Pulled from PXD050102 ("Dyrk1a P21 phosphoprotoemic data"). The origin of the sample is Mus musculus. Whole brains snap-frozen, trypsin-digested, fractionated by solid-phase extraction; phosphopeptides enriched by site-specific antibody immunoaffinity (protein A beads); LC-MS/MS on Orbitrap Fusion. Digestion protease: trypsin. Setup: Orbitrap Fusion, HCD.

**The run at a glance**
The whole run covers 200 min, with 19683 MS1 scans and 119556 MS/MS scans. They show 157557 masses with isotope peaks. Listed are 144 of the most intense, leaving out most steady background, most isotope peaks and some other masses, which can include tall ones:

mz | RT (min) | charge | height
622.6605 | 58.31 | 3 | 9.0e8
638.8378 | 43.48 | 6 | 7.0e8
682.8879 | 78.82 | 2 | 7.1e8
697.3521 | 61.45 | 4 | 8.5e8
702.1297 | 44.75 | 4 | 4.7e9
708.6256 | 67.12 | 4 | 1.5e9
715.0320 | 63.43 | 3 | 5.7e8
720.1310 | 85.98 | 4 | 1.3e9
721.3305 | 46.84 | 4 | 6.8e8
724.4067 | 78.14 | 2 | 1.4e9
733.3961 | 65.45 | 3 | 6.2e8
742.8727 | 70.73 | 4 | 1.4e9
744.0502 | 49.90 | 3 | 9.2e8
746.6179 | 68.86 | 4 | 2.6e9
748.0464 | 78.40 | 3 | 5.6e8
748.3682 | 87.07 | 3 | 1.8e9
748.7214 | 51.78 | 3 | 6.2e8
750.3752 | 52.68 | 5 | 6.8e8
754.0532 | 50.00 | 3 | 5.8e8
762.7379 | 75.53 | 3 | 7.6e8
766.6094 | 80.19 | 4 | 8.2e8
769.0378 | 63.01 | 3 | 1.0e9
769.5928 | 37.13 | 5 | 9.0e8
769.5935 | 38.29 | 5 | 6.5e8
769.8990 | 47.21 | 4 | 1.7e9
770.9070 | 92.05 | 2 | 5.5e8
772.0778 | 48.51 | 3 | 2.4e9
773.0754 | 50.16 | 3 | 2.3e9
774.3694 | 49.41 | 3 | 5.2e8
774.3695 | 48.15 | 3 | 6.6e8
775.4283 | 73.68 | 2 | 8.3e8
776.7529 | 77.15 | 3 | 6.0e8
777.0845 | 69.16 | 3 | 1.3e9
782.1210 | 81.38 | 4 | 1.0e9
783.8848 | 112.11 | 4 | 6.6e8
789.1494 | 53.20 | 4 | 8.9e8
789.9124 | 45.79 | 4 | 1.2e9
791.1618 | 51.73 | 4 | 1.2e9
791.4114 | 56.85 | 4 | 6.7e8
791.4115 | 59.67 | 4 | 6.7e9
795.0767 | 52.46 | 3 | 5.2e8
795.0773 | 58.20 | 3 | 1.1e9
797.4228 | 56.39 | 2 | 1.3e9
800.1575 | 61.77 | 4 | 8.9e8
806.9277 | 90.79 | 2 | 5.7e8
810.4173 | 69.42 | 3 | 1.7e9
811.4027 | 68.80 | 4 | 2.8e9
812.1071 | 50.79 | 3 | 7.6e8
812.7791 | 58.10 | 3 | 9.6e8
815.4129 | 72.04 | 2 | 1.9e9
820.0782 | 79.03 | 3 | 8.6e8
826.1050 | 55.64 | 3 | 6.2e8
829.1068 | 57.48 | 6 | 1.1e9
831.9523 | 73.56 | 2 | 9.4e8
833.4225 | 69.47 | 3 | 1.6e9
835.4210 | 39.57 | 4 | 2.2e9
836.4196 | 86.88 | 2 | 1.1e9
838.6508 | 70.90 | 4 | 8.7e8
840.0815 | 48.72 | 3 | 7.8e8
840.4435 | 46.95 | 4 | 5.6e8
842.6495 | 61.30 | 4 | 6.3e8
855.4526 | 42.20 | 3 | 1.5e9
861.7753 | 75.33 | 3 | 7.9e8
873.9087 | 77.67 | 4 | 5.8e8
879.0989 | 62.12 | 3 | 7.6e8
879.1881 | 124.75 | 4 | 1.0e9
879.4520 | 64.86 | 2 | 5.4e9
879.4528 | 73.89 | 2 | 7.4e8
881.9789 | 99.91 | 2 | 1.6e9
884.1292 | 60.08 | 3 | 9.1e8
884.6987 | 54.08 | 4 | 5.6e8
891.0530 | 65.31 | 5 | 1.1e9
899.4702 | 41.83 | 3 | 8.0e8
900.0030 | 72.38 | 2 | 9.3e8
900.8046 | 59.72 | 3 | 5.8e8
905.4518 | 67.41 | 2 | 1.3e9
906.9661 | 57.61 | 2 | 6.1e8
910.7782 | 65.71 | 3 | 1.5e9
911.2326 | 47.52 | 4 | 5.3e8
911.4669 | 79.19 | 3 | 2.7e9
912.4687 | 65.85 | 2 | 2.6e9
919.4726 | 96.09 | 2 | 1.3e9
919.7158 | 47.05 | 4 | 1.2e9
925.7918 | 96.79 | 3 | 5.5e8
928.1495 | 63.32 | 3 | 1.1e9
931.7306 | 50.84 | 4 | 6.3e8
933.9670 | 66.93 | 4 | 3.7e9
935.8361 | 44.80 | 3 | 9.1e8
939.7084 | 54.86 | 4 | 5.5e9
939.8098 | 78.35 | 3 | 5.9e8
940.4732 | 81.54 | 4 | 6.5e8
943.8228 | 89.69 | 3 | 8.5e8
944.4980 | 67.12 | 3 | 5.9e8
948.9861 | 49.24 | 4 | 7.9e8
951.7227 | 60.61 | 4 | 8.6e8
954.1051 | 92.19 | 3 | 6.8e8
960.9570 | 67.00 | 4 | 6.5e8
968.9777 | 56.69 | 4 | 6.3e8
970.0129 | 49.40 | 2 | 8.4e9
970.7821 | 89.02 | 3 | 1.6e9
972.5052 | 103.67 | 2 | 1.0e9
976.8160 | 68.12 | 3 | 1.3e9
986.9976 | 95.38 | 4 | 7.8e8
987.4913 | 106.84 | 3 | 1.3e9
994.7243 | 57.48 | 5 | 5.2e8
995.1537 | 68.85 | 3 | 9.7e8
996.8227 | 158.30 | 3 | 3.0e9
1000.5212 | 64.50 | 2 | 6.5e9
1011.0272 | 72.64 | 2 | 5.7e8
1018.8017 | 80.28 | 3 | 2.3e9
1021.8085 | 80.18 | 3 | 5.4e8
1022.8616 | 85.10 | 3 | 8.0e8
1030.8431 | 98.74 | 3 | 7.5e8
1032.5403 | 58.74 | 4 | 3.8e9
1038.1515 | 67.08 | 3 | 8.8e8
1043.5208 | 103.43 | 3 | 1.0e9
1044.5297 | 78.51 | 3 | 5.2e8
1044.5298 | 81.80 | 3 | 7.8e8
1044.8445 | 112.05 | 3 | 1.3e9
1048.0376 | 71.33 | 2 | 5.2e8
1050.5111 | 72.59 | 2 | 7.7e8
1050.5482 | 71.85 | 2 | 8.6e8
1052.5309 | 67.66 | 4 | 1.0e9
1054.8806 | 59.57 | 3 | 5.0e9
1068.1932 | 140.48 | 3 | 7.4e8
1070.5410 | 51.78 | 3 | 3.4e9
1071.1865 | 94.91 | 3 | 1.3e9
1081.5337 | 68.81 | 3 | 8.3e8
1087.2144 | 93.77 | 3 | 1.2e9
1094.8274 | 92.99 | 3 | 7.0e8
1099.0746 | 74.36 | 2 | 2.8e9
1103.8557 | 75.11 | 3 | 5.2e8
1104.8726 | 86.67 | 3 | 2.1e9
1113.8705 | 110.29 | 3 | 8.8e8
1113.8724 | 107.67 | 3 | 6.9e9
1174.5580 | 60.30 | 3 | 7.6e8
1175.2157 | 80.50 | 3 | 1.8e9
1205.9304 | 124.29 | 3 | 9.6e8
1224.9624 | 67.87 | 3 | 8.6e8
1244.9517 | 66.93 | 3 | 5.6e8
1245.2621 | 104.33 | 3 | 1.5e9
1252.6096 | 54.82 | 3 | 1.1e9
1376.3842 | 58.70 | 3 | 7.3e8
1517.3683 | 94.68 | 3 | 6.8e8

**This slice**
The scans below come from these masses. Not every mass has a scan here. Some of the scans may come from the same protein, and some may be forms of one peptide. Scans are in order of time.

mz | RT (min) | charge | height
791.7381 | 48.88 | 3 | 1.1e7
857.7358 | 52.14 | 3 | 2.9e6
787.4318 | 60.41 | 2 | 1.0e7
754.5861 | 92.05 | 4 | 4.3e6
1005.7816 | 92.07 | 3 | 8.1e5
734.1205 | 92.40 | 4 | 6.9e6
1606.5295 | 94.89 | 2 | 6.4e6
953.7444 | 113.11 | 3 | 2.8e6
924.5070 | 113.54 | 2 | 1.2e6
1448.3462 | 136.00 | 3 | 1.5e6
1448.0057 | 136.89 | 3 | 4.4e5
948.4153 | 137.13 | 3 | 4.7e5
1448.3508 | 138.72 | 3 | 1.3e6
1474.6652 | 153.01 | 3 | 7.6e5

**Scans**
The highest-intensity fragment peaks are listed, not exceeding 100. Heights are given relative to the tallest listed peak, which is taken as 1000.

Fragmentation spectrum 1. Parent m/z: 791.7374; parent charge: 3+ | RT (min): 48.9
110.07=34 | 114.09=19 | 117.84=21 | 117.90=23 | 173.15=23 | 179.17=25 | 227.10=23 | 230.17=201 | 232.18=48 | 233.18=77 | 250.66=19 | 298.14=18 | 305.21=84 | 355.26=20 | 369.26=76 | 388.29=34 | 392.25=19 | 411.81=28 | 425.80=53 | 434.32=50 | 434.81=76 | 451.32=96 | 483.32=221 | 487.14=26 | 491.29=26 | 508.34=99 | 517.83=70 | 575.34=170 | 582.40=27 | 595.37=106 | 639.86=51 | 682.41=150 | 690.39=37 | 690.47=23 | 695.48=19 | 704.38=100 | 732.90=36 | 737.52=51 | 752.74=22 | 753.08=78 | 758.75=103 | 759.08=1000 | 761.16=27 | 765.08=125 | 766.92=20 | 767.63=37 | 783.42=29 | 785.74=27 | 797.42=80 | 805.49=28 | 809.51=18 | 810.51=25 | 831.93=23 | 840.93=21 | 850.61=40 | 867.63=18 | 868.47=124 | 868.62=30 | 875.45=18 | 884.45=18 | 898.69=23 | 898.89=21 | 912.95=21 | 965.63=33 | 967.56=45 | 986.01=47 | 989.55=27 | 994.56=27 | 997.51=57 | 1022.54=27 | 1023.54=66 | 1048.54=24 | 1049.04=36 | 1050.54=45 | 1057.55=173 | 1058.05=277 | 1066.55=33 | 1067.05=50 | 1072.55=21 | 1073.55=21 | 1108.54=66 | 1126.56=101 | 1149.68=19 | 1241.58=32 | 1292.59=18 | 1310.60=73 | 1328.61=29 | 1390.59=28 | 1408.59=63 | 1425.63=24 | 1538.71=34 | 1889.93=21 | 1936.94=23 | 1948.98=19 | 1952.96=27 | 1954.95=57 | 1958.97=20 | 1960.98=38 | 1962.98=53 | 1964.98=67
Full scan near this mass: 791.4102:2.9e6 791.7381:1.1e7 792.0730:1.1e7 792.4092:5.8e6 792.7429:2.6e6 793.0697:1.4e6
Annotation: no ion series assigned
Suggested sequence: not identified

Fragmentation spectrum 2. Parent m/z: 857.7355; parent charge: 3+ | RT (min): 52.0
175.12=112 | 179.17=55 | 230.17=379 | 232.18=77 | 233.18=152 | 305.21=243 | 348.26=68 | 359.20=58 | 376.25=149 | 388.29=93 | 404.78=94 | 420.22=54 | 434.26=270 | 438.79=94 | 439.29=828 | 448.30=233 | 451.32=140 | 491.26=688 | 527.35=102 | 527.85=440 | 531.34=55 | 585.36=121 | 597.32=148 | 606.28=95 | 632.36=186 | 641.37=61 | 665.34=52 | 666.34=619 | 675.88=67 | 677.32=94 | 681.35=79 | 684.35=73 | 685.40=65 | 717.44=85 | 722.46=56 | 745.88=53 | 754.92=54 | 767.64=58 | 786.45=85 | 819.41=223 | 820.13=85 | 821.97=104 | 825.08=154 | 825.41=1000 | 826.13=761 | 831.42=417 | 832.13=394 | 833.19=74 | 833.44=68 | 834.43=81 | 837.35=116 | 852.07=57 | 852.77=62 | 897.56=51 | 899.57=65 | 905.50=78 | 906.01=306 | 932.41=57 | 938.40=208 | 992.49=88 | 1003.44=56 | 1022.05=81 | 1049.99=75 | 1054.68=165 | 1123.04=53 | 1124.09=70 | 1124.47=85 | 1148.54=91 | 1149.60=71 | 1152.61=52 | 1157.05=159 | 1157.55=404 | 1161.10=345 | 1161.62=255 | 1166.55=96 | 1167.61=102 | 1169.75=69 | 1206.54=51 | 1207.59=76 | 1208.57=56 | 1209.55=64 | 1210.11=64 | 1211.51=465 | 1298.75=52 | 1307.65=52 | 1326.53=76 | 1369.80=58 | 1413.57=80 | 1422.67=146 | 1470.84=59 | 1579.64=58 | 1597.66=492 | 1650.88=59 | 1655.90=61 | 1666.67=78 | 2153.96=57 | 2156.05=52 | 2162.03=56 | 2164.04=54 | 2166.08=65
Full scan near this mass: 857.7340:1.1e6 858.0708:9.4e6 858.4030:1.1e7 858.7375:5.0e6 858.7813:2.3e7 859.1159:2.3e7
Annotation: no ion series assigned
Suggested sequence: no peptide assigned

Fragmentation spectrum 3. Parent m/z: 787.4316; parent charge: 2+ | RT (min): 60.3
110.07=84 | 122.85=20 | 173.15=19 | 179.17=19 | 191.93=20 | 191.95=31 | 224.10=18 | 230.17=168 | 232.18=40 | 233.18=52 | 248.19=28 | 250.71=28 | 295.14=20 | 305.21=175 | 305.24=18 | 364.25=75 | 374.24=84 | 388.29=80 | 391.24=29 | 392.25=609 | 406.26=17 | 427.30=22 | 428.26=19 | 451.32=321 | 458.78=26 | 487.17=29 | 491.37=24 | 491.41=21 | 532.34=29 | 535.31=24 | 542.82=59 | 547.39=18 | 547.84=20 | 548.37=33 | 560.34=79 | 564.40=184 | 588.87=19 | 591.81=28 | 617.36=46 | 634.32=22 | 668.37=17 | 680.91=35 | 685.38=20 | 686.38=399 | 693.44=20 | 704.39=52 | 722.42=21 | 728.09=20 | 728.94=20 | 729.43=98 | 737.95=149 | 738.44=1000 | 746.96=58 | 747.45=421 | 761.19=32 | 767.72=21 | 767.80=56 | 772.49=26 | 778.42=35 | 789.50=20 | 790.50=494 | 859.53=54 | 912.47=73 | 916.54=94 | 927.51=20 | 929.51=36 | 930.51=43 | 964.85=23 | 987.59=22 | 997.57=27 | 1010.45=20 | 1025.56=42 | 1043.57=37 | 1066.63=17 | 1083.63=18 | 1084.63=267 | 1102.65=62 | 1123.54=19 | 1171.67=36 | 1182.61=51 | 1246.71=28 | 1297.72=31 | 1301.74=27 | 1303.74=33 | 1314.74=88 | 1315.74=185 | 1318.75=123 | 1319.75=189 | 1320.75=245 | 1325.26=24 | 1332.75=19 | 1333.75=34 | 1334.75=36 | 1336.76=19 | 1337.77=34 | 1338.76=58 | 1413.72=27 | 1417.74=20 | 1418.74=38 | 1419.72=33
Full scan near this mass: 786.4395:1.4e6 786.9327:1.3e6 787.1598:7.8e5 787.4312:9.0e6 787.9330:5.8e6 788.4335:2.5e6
Annotation:
m/z 451.32: y1+ +K[TMTpro]
m/z 564.40: y2+ +L
m/z 693.44: y3+ +E
m/z 790.50: y4+ +P
m/z 1182.61: y8+
m/z 591.81: y8++
m/z 392.25: b1+ +[TMTpro]-S
m/z 560.34: b3+ +PA
m/z 617.36: b4+ +G
m/z 1010.45: b7+ +S[Phospho]PE
m/z 1123.54: b8+ +L
m/z 772.49: y4-H2O+
m/z 859.53: y5-H3PO4+
m/z 916.54: y6-H3PO4+
m/z 458.78: y6-H3PO4++
m/z 987.59: y7-H3PO4+
m/z 1084.63: y8-H3PO4+
m/z 542.82: y8-H3PO4++
m/z 686.38: b5-H3PO4+
m/z 912.47: b7-H3PO4+
m/z 1025.56: b8-H3PO4+
m/z 364.25: a1+
m/z 532.34: a3+
m/z 738.44: precursor-H3PO4++
m/z 778.42: precursor-H2O++
m/z 305.21: whole tag
Suggested sequence: [TMTpro]-SPAGS[Phospho]PELK[TMTpro]
Reliability: 0.99

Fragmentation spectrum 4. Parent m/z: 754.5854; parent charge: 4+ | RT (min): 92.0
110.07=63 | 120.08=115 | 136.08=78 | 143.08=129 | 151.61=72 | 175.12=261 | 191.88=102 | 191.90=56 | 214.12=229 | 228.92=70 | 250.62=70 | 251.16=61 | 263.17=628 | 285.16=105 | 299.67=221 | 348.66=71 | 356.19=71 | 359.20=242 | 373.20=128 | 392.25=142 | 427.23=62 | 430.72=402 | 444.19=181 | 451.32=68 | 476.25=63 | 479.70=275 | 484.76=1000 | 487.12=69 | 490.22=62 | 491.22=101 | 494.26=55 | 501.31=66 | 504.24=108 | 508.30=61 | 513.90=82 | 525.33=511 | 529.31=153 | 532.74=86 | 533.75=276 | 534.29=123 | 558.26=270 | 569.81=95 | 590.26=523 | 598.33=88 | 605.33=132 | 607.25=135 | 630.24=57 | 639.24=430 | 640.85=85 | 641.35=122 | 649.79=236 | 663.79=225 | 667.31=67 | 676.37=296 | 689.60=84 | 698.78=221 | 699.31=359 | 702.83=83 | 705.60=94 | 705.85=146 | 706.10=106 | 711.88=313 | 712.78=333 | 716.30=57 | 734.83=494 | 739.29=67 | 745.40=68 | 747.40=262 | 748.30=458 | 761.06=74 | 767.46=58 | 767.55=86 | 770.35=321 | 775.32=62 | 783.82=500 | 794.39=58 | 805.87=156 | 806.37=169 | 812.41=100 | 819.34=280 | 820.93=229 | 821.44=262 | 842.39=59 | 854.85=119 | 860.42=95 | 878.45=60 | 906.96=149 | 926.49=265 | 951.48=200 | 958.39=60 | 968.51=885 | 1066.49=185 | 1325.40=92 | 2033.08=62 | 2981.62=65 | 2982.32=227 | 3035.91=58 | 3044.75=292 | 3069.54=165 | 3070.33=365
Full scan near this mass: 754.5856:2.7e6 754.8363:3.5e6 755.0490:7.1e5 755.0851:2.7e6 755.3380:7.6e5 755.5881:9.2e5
Annotation:
m/z 175.12: y1+ +R
m/z 525.33: y4+ +PPR
m/z 263.17: y4++
m/z 1066.49: y9+
m/z 533.75: y9++
m/z 392.25: b1+ +[TMTpro]-S
m/z 529.31: b2+ +H
m/z 348.66: b3++ +S[Phospho]
m/z 479.70: b5++ +FD
m/z 639.24: b8++ +M[Oxidation]GD
m/z 712.78: b9++ +F
m/z 748.30: b10++ +A
m/z 783.82: b11++ +A
m/z 819.34: b12++ +A
m/z 854.85: b13++ +A
m/z 508.30: y4-NH3+
m/z 968.51: y9-H3PO4+
m/z 484.76: y9-H3PO4++
m/z 534.29: y10-H3PO4++
m/z 569.81: y11-H3PO4++
m/z 605.33: y12-H3PO4++
m/z 640.85: y13-H3PO4++
m/z 676.37: y14-H3PO4++
m/z 711.88: y15-H3PO4++
m/z 747.40: y16-H3PO4++
m/z 820.93: y17-H3PO4++
m/z 878.45: y18-H3PO4++
m/z 906.96: y19-H3PO4++
m/z 598.33: b3-H3PO4+
m/z 299.67: b3-H3PO4++
m/z 745.40: b4-H3PO4+
m/z 373.20: b4-H3PO4++
m/z 860.42: b5-H3PO4+
m/z 430.72: b5-H3PO4++
m/z 504.24: b6-H3PO4++
m/z 532.74: b7-H3PO4++
m/z 590.26: b8-H3PO4++
m/z 630.24: b8-H2O++
m/z 663.79: b9-H3PO4++
m/z 699.31: b10-H3PO4++
m/z 739.29: b10-H2O++
m/z 734.83: b11-H3PO4++
m/z 770.35: b12-H3PO4++
m/z 805.87: b13-H3PO4++
m/z 501.31: a2+
m/z 143.08: int(AA)
m/z 214.12: int(AAA)
m/z 285.16: int(AAAA)
m/z 110.07: immonium H
m/z 120.08: immonium F
m/z 136.08: immonium Y
m/z 641.35: y13-H3PO4++ iso1
m/z 806.37: b13-H3PO4++ iso1
m/z 821.44: y17-H3PO4++ iso1
Suggested sequence: [TMTpro]-SHS[Phospho]FDM[Oxidation]GDFAAAAAAVPGGYS[Phospho]PPRR
Reliability: 0.98

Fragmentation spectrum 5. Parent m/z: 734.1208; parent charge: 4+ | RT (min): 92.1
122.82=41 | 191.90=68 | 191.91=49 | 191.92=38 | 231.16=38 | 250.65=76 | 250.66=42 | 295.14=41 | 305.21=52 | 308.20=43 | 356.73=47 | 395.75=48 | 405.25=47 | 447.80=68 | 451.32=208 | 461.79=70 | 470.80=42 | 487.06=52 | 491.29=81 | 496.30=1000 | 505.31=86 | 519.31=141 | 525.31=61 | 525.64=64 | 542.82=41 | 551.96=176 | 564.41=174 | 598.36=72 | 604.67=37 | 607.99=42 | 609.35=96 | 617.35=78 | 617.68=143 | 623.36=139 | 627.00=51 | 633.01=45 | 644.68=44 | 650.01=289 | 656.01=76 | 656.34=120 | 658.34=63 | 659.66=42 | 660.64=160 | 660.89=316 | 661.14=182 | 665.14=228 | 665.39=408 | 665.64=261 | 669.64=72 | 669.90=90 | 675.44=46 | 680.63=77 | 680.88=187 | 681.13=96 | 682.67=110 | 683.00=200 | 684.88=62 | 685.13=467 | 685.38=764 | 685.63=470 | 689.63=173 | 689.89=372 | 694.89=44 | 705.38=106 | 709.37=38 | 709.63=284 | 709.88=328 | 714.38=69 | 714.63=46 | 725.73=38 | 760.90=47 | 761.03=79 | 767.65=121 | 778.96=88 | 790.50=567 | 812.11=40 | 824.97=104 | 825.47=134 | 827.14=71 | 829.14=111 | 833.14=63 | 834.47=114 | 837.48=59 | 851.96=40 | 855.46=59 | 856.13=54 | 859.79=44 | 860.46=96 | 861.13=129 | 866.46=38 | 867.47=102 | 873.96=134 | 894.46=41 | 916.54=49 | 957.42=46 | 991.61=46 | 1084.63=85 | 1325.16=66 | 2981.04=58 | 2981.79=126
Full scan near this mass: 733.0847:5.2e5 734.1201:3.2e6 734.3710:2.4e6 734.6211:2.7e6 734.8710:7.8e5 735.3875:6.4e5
Against scan 3, this peptide measures about 1359.61 Da heavier. The peaks in common include scan 3's y1+, y2+ and y4+.
Annotation:
m/z 451.32: y1+ +K[TMTpro]
m/z 564.41: y2+ +L
m/z 790.50: y4+ +PE
m/z 395.75: y4++
m/z 231.16: b1++ +[TMTpro]-R
m/z 308.20: b3++ +PG
m/z 356.73: b4++ +P
m/z 405.25: b5++ +P
m/z 461.79: b6++ +L
m/z 658.34: b9++ +S[Phospho]PE
m/z 659.66: b15+++
m/z 675.44: y3-H2O+
m/z 916.54: y6-H3PO4+
m/z 1084.63: y8-H3PO4+
m/z 542.82: y8-H3PO4++
m/z 873.96: y13-H3PO4++
m/z 598.36: b3-NH3+
m/z 991.61: b7-H3PO4+
m/z 496.30: b7-H3PO4++
m/z 609.35: b9-H3PO4++
m/z 709.63: precursor-H3PO4++++
m/z 305.21: whole tag
m/z 709.88: precursor-H3PO4++++ iso1
Suggested sequence: [TMTpro]-RPGPPLS[Phospho]PEIRS[Phospho]PAGS[Phospho]PELK[TMTpro]
Reliability: 0.99

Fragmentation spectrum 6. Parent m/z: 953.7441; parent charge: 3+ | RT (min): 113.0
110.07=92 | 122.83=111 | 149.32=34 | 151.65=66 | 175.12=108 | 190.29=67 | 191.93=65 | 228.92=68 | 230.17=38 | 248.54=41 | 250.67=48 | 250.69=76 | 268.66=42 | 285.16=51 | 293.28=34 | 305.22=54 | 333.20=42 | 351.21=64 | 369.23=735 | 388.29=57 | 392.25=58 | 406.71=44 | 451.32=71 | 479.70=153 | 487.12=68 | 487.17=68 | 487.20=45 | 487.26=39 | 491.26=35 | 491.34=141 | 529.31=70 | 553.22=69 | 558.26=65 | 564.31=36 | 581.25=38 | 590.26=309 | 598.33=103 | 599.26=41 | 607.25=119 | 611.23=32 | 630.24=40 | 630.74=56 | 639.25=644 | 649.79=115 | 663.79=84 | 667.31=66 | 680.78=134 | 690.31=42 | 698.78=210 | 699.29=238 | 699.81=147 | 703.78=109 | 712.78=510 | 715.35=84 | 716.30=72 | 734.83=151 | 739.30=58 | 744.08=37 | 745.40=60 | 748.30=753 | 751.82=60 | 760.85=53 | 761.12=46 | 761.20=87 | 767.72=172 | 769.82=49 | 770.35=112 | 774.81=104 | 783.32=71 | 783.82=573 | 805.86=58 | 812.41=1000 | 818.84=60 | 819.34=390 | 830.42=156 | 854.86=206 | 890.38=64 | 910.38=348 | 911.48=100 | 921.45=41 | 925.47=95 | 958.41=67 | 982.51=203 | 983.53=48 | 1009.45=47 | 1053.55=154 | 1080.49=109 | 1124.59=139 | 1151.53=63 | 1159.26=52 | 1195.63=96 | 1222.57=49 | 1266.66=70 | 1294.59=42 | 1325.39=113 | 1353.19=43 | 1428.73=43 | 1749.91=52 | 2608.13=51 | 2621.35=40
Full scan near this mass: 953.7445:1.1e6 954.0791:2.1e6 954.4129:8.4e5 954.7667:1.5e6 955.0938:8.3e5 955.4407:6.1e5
Against scan 4, the neutral mass is about 156.10 Da lighter. The peaks in common include scan 4's b5++, b8++, b9++, b10++, b11++, b12++, b13++ and y1+. Shifted by that mass: scan 4's y4+ to 369.23 (y3+ here), y9+ to 910.38 (y8+ here).
Annotation:
m/z 175.12: y1+ +R
m/z 369.23: y3+ +PP
m/z 699.29: y5+ +YS[Phospho]
m/z 910.38: y8+ +PGG
m/z 1009.45: y9+ +V
m/z 1080.49: y10+ +A
m/z 1151.53: y11+ +A
m/z 1222.57: y12+ +A
m/z 392.25: b1+ +[TMTpro]-S
m/z 529.31: b2+ +H
m/z 958.41: b5+ +S[Phospho]FD
m/z 479.70: b5++
m/z 553.22: b6++ +M[Oxidation]
m/z 639.25: b8++ +GD
m/z 712.78: b9++ +F
m/z 748.30: b10++ +A
m/z 783.82: b11++ +A
m/z 819.34: b12++ +A
m/z 854.86: b13++ +A
m/z 890.38: b14++ +A
m/z 351.21: y3-H2O+
m/z 715.35: y7-H3PO4+
m/z 812.41: y8-H3PO4+
m/z 406.71: y8-H3PO4++
m/z 911.48: y9-H3PO4+
m/z 982.51: y10-H3PO4+
m/z 1053.55: y11-H3PO4+
m/z 1124.59: y12-H3PO4+
m/z 1195.63: y13-H3PO4+
m/z 1266.66: y14-H3PO4+
m/z 598.33: b3-H3PO4+
m/z 745.40: b4-H3PO4+
m/z 590.26: b8-H3PO4++
m/z 630.24: b8-H2O++
m/z 663.79: b9-H3PO4++
m/z 703.78: b9-H2O++
m/z 734.83: b11-H3PO4++
m/z 774.81: b11-H2O++
m/z 770.35: b12-H3PO4++
m/z 805.86: b13-H3PO4++
m/z 285.16: int(AAAA)
m/z 110.07: immonium H
m/z 305.22: whole tag
m/z 630.74: b8-H2O++ iso1
Suggested sequence: [TMTpro]-SHS[Phospho]FDM[Oxidation]GDFAAAAAAVPGGYS[Phospho]PPR
Reliability: 0.99

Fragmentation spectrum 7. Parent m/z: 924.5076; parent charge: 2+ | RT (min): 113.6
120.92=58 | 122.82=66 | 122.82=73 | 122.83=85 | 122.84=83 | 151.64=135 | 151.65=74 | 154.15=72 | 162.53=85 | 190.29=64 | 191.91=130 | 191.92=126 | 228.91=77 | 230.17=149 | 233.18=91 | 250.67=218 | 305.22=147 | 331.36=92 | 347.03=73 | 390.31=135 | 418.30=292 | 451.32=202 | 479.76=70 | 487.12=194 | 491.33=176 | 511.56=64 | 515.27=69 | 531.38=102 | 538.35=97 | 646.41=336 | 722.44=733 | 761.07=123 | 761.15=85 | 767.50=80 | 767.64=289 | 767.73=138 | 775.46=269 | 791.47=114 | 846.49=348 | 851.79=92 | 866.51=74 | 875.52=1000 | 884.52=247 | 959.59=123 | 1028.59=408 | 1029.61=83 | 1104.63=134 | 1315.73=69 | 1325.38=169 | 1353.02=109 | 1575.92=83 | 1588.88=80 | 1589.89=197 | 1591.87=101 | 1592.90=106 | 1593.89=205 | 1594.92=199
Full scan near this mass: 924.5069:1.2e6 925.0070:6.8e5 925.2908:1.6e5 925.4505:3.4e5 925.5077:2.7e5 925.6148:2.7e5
Annotation:
m/z 451.32: y1+ +K[TMTpro]
m/z 538.35: y2+ +S
m/z 722.44: y4+ +PS
m/z 418.30: b1+ +[TMTpro]-L
m/z 531.38: b2+ +L
m/z 646.41: b3+ +D
m/z 775.46: b4+ +E
m/z 846.49: b5+ +A
m/z 791.47: y5-H3PO4+
m/z 1104.63: y8-H3PO4+
m/z 1028.59: b7-H3PO4+
m/z 390.31: a1+
m/z 875.52: precursor-H3PO4++
m/z 305.22: whole tag
Suggested sequence: [TMTpro]-LLDEALS[Phospho]PSSK[TMTpro]
Reliability: 0.99

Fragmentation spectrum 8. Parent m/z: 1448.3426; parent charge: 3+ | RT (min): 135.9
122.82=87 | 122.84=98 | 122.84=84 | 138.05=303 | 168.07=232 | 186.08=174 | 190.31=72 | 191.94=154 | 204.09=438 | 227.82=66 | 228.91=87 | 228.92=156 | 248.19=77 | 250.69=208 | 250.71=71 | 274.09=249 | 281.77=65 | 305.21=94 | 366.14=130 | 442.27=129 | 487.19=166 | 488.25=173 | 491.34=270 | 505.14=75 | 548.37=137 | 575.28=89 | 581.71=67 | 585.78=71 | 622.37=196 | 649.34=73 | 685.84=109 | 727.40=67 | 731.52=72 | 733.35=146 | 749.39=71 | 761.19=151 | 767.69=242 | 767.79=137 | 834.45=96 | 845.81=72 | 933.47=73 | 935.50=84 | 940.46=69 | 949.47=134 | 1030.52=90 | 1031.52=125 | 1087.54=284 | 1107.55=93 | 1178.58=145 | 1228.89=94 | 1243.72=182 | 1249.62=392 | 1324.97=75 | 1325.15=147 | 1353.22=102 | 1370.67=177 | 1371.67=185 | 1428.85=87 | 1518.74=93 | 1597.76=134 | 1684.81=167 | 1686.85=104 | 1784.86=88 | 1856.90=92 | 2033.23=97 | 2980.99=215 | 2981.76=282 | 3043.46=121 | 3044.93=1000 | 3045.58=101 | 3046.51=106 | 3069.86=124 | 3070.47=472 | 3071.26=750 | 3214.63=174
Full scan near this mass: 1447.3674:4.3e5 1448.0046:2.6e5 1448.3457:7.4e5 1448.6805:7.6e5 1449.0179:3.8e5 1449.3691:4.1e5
Annotation:
m/z 488.25: y4+
m/z 575.28: y5+ +S
m/z 733.35: y7+ +SA
m/z 933.47: y9+ +SL
m/z 1030.52: y10+ +P
m/z 1087.54: y11+ +G
m/z 1370.67: y13+ +PW
m/z 685.84: y13++
m/z 1784.86: y17+
m/z 442.27: b1+ +[TMTpro]-H
m/z 834.45: b5+
m/z 949.47: b6+ +D
m/z 1107.55: b8+ +TG
m/z 1178.58: b9+ +A
m/z 1249.62: b10+ +A
m/z 1597.76: y32-H3PO4++
m/z 1686.85: b15-H3PO4+
m/z 305.21: whole tag
m/z 1031.52: y10+ iso1
m/z 1371.67: y13+ iso1
Suggested sequence: [TMTpro]-HSSFADTGAAPSALS[Phospho]PES[Phospho]PVLATSPEPWGPSLSASPESR at M+1
Reliability: 0.70
Other possibilities: [TMTpro]-HSSFADTGAAPS[Phospho]ALSPES[Phospho]PVLATSPEPWGPSLSASPESR at M+1 [0.15]; something unlisted [0.15]
The site of the modification is ambiguous.

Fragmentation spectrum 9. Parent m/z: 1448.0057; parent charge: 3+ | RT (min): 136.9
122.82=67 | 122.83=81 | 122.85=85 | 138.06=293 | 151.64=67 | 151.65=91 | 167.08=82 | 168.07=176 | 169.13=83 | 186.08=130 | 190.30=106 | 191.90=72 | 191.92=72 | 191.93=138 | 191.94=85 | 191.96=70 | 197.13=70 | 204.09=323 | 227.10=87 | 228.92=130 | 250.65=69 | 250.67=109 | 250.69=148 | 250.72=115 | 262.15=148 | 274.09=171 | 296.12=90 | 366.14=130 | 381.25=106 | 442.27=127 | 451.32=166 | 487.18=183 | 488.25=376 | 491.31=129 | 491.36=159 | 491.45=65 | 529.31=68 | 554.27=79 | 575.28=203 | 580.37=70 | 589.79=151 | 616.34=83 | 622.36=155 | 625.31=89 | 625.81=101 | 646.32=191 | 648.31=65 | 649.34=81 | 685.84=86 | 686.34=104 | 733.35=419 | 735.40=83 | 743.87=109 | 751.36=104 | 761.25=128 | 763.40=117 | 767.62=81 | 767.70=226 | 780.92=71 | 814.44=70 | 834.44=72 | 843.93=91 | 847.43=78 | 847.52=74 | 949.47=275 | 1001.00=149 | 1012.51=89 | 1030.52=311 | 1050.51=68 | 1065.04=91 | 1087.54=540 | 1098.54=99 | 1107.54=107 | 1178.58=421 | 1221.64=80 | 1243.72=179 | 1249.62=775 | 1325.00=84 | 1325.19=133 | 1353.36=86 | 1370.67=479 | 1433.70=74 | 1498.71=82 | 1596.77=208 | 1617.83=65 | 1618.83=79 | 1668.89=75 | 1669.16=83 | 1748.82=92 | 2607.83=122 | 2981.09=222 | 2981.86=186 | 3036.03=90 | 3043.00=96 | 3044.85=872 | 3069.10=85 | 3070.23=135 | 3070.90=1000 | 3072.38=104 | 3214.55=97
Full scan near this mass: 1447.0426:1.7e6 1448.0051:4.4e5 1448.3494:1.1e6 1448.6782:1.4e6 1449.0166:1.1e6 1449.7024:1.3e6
Annotation:
m/z 262.15: y2+ +SR
m/z 488.25: y4+ +PE
m/z 575.28: y5+ +S
m/z 646.32: y6+ +A
m/z 733.35: y7+ +S
m/z 1030.52: y10+ +PSL
m/z 1087.54: y11+ +G
m/z 1370.67: y13+ +PW
m/z 685.84: y13++
m/z 1596.77: y15+ +PE
m/z 442.27: b1+ +[TMTpro]-H
m/z 529.31: b2+ +S
m/z 616.34: b3+ +S
m/z 763.40: b4+ +F
m/z 834.44: b5+ +A
m/z 949.47: b6+ +D
m/z 1050.51: b7+ +T
m/z 1107.54: b8+ +G
m/z 554.27: b8++
m/z 1178.58: b9+ +A
m/z 589.79: b9++
m/z 1249.62: b10+ +A
m/z 625.31: b10++
m/z 1433.70: b12+ +PS
m/z 1617.83: b14+ +AL
m/z 1012.51: y10-H2O+
m/z 743.87: b13-H2O++
m/z 843.93: b15-H3PO4++
m/z 1098.54: b20-H3PO4++
m/z 381.25: int(PVLA)
m/z 625.81: b10++ iso1
m/z 686.34: y13++ iso1
m/z 1618.83: b14+ iso1
Suggested sequence: [TMTpro]-HSSFADTGAAPSALS[Phospho]PESPVLATS[Phospho]PEPWGPSLSASPESR
Reliability: 0.50
Other possibilities: [TMTpro]-HSSFADTGAAPSALS[Phospho]PES[Phospho]PVLATSPEPWGPSLSASPESR [0.25]; [TMTpro]-HSSFADTGAAPSALS[Phospho]PESPVLAT[Phospho]SPEPWGPSLSASPESR [0.05]; [TMTpro]-HSSFADTGAAPS[Phospho]ALSPESPVLATS[Phospho]PEPWGPSLSASPESR [0.05]
The site of the modification is ambiguous.

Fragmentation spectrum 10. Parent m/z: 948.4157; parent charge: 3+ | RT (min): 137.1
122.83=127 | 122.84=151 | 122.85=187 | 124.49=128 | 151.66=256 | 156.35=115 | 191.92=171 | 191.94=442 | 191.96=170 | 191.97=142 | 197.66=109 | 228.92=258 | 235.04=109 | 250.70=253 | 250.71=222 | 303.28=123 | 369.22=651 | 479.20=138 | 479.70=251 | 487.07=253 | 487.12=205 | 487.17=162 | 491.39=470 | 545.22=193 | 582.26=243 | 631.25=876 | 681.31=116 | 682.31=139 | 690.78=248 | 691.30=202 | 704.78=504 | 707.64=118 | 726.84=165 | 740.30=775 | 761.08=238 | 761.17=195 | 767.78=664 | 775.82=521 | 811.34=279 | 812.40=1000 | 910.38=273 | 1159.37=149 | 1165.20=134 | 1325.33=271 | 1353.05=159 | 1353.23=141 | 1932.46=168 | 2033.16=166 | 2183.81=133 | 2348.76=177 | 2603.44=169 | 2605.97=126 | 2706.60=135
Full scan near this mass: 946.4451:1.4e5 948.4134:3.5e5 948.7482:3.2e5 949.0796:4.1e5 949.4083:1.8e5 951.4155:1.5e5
Relative to scan 6, the neutral mass is about 15.99 Da lighter. The peaks in common include scan 6's b5++, y3+ and y8+. Moved by the same mass, divided by the ion's charge: scan 6's b6++ to 545.22, b8++ to 631.25, b9++ to 704.78, b10++ to 740.30, b11++ to 775.82.
Annotation:
m/z 369.22: y3+ +PPR
m/z 910.38: y8+
m/z 479.70: b5++
m/z 545.22: b6++ +M
m/z 631.25: b8++ +GD
m/z 704.78: b9++ +F
m/z 740.30: b10++ +A
m/z 775.82: b11++ +A
m/z 811.34: b12++ +A
m/z 812.40: y8-H3PO4+
m/z 582.26: b8-H3PO4++
m/z 726.84: b11-H3PO4++
Suggested sequence: [TMTpro]-S[Phospho]HSFDMGDFAAAAAAVPGGYS[Phospho]PPR
Reliability: 0.50
Other possibilities: [TMTpro]-SHS[Phospho]FDMGDFAAAAAAVPGGYS[Phospho]PPR [0.40]
The site of the modification is ambiguous.

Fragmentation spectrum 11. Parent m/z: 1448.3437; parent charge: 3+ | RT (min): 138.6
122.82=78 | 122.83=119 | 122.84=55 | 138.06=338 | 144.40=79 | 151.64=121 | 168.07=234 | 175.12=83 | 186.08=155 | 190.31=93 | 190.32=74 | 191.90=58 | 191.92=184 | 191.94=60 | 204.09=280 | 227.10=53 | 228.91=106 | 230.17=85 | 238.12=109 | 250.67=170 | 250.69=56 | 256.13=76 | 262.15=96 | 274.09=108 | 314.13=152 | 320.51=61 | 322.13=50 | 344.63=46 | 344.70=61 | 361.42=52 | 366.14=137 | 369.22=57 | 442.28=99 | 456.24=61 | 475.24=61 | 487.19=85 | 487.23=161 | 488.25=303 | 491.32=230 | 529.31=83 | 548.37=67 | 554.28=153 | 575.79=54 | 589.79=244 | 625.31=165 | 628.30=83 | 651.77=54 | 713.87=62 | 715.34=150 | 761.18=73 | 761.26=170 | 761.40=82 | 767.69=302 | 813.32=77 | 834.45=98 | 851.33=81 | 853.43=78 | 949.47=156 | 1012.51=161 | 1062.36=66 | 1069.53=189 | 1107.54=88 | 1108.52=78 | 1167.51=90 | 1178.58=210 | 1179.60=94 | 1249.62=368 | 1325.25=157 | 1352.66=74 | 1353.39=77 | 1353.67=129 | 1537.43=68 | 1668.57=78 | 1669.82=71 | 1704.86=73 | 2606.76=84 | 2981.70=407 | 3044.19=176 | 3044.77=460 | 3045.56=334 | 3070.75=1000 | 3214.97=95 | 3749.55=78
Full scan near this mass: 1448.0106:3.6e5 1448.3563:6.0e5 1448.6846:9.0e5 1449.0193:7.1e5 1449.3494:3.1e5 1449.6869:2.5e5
Annotation:
m/z 175.12: y1+ +R
m/z 262.15: y2+ +S
m/z 488.25: y4+ +PE
m/z 813.32: y7+ +SAS[Phospho]
m/z 1167.51: y11+
m/z 442.28: b1+ +[TMTpro]-H
m/z 529.31: b2+ +S
m/z 834.45: b5+ +SFA
m/z 949.47: b6+ +D
m/z 475.24: b6++
m/z 1107.54: b8+ +TG
m/z 554.28: b8++
m/z 1178.58: b9+ +A
m/z 589.79: b9++
m/z 1249.62: b10+ +A
m/z 625.31: b10++
m/z 1704.86: b15+
m/z 628.30: y6-H3PO4+
m/z 715.34: y7-H3PO4+
m/z 1012.51: y10-H3PO4+
m/z 1069.53: y11-H3PO4+
m/z 1352.66: y13-H3PO4+
m/z 238.12: int(APS-H2O)
m/z 256.13: int(APS)
m/z 314.13: int(SPE)
m/z 369.22: int(PSAL)
m/z 456.24: int(PSALS)
m/z 1353.67: y13-H3PO4+ iso1
Suggested sequence: [TMTpro]-HSSFADTGAAPSALSPES[Phospho]PVLATSPEPWGPSLSAS[Phospho]PESR at M+1
Reliability: 0.40
Other possibilities: [TMTpro]-HSSFADTGAAPSALSPESPVLATS[Phospho]PEPWGPSLSAS[Phospho]PESR at M+1 [0.35]; [TMTpro]-HSSFADTGAAPSALSPESPVLAT[Phospho]SPEPWGPSLSAS[Phospho]PESR at M+1 [0.05]; [TMTpro]-HSSFADTGAAPSALS[Phospho]PESPVLATSPEPWGPSLSAS[Phospho]PESR at M+1 [0.05]
The site of the modification is ambiguous.

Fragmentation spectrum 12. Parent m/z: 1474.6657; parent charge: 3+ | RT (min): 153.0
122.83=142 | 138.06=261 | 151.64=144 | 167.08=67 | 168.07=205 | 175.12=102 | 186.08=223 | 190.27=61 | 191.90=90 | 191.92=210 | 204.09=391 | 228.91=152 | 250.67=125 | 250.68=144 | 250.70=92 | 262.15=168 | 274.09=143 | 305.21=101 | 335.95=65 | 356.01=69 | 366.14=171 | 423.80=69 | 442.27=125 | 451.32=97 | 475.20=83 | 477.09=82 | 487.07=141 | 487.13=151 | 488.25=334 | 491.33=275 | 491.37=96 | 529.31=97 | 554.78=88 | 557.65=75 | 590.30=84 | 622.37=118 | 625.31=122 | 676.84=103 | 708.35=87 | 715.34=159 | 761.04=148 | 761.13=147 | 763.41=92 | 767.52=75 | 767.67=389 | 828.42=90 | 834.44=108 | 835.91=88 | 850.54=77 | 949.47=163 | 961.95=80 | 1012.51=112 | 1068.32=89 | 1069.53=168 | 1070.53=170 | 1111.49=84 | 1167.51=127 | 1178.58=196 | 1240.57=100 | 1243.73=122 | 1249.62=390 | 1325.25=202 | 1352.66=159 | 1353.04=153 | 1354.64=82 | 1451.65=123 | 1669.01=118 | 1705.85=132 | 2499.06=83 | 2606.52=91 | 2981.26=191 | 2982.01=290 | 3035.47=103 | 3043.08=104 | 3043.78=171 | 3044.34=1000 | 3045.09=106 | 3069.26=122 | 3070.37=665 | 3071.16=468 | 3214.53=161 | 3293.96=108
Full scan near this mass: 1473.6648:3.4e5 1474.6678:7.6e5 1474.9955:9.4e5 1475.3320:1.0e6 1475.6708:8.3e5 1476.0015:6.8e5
Annotation:
m/z 175.12: y1+ +R
m/z 262.15: y2+ +S
m/z 488.25: y4+ +PE
m/z 1167.51: y11+
m/z 442.27: b1+ +[TMTpro]-H
m/z 529.31: b2+ +S
m/z 763.41: b4+ +SF
m/z 834.44: b5+ +A
m/z 949.47: b6+ +D
m/z 1178.58: b9+ +TGA
m/z 1249.62: b10+ +A
m/z 625.31: b10++
m/z 715.34: y7-H3PO4+
m/z 828.42: y8-H3PO4+
m/z 1012.51: y10-H3PO4+
m/z 1069.53: y11-H3PO4+
m/z 1352.66: y13-H3PO4+
m/z 676.84: y13-H3PO4++
m/z 708.35: b12-H3PO4++
m/z 3214.53: b29-H3PO4+
m/z 305.21: whole tag
m/z 1070.53: y11-H3PO4+ iso1
Suggested sequence: [TMTpro]-HSSFADTGAAPS[Phospho]ALS[Phospho]PESPVLATSPEPWGPSLSAS[Phospho]PESR
Reliability: 0.75
Other possibilities: [TMTpro]-HSSFADTGAAPS[Phospho]ALS[Phospho]PESPVLATSPEPWGPSLS[Phospho]ASPESR [0.15]
The site of the modification is ambiguous.

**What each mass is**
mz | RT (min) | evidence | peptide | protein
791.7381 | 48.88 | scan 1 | unassigned | -
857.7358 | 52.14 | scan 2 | unassigned | -
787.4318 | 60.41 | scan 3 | [TMTpro]-SPAGS[Phospho]PELK[TMTpro] | Champ1
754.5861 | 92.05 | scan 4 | [TMTpro]-SHS[Phospho]FDM[Oxidation]GDFAAAAAAVPGGYS[Phospho]PPRR | Lrfn2
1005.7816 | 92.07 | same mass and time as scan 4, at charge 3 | [TMTpro]-SHS[Phospho]FDM[Oxidation]GDFAAAAAAVPGGYS[Phospho]PPRR | Lrfn2
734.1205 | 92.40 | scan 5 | [TMTpro]-RPGPPLS[Phospho]PEIRS[Phospho]PAGS[Phospho]PELK[TMTpro] | Champ1
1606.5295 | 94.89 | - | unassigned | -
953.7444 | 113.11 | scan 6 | [TMTpro]-SHS[Phospho]FDM[Oxidation]GDFAAAAAAVPGGYS[Phospho]PPR | Lrfn2
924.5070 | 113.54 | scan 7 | [TMTpro]-LLDEALS[Phospho]PSSK[TMTpro] | Champ1
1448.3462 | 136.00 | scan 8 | [TMTpro]-HSSFADTGAAPSALS[Phospho]PES[Phospho]PVLATSPEPWGPSLSASPESR at M+1 (uncertain) | Champ1, if the peptide is right
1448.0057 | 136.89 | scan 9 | [TMTpro]-HSSFADTGAAPSALS[Phospho]PESPVLATS[Phospho]PEPWGPSLSASPESR (site uncertain) | Champ1
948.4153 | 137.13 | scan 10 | [TMTpro]-S[Phospho]HSFDMGDFAAAAAAVPGGYS[Phospho]PPR (site uncertain) | Lrfn2
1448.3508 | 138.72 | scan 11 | [TMTpro]-HSSFADTGAAPSALSPES[Phospho]PVLATSPEPWGPSLSAS[Phospho]PESR at M+1 (site uncertain) | Champ1
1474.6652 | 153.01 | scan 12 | [TMTpro]-HSSFADTGAAPS[Phospho]ALS[Phospho]PESPVLATSPEPWGPSLSAS[Phospho]PESR (site uncertain) | Champ1

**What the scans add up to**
- Scans 3, 5, 7, 9, 11 and 12: 4 peptides of Chromosome alignment-maintaining phosphoprotein 1 (Champ1, Q8K327). These scans cover residues 220-258, 410-429 and 597-607 of its 802 residues. Scan 8 may belong here too.
- Scans 4, 6 and 10: 2 peptides of Leucine-rich repeat and fibronectin type-III domain-containing protein 2 (Lrfn2, Q80TG9). These scans cover residues 722-746 of its 788 residues.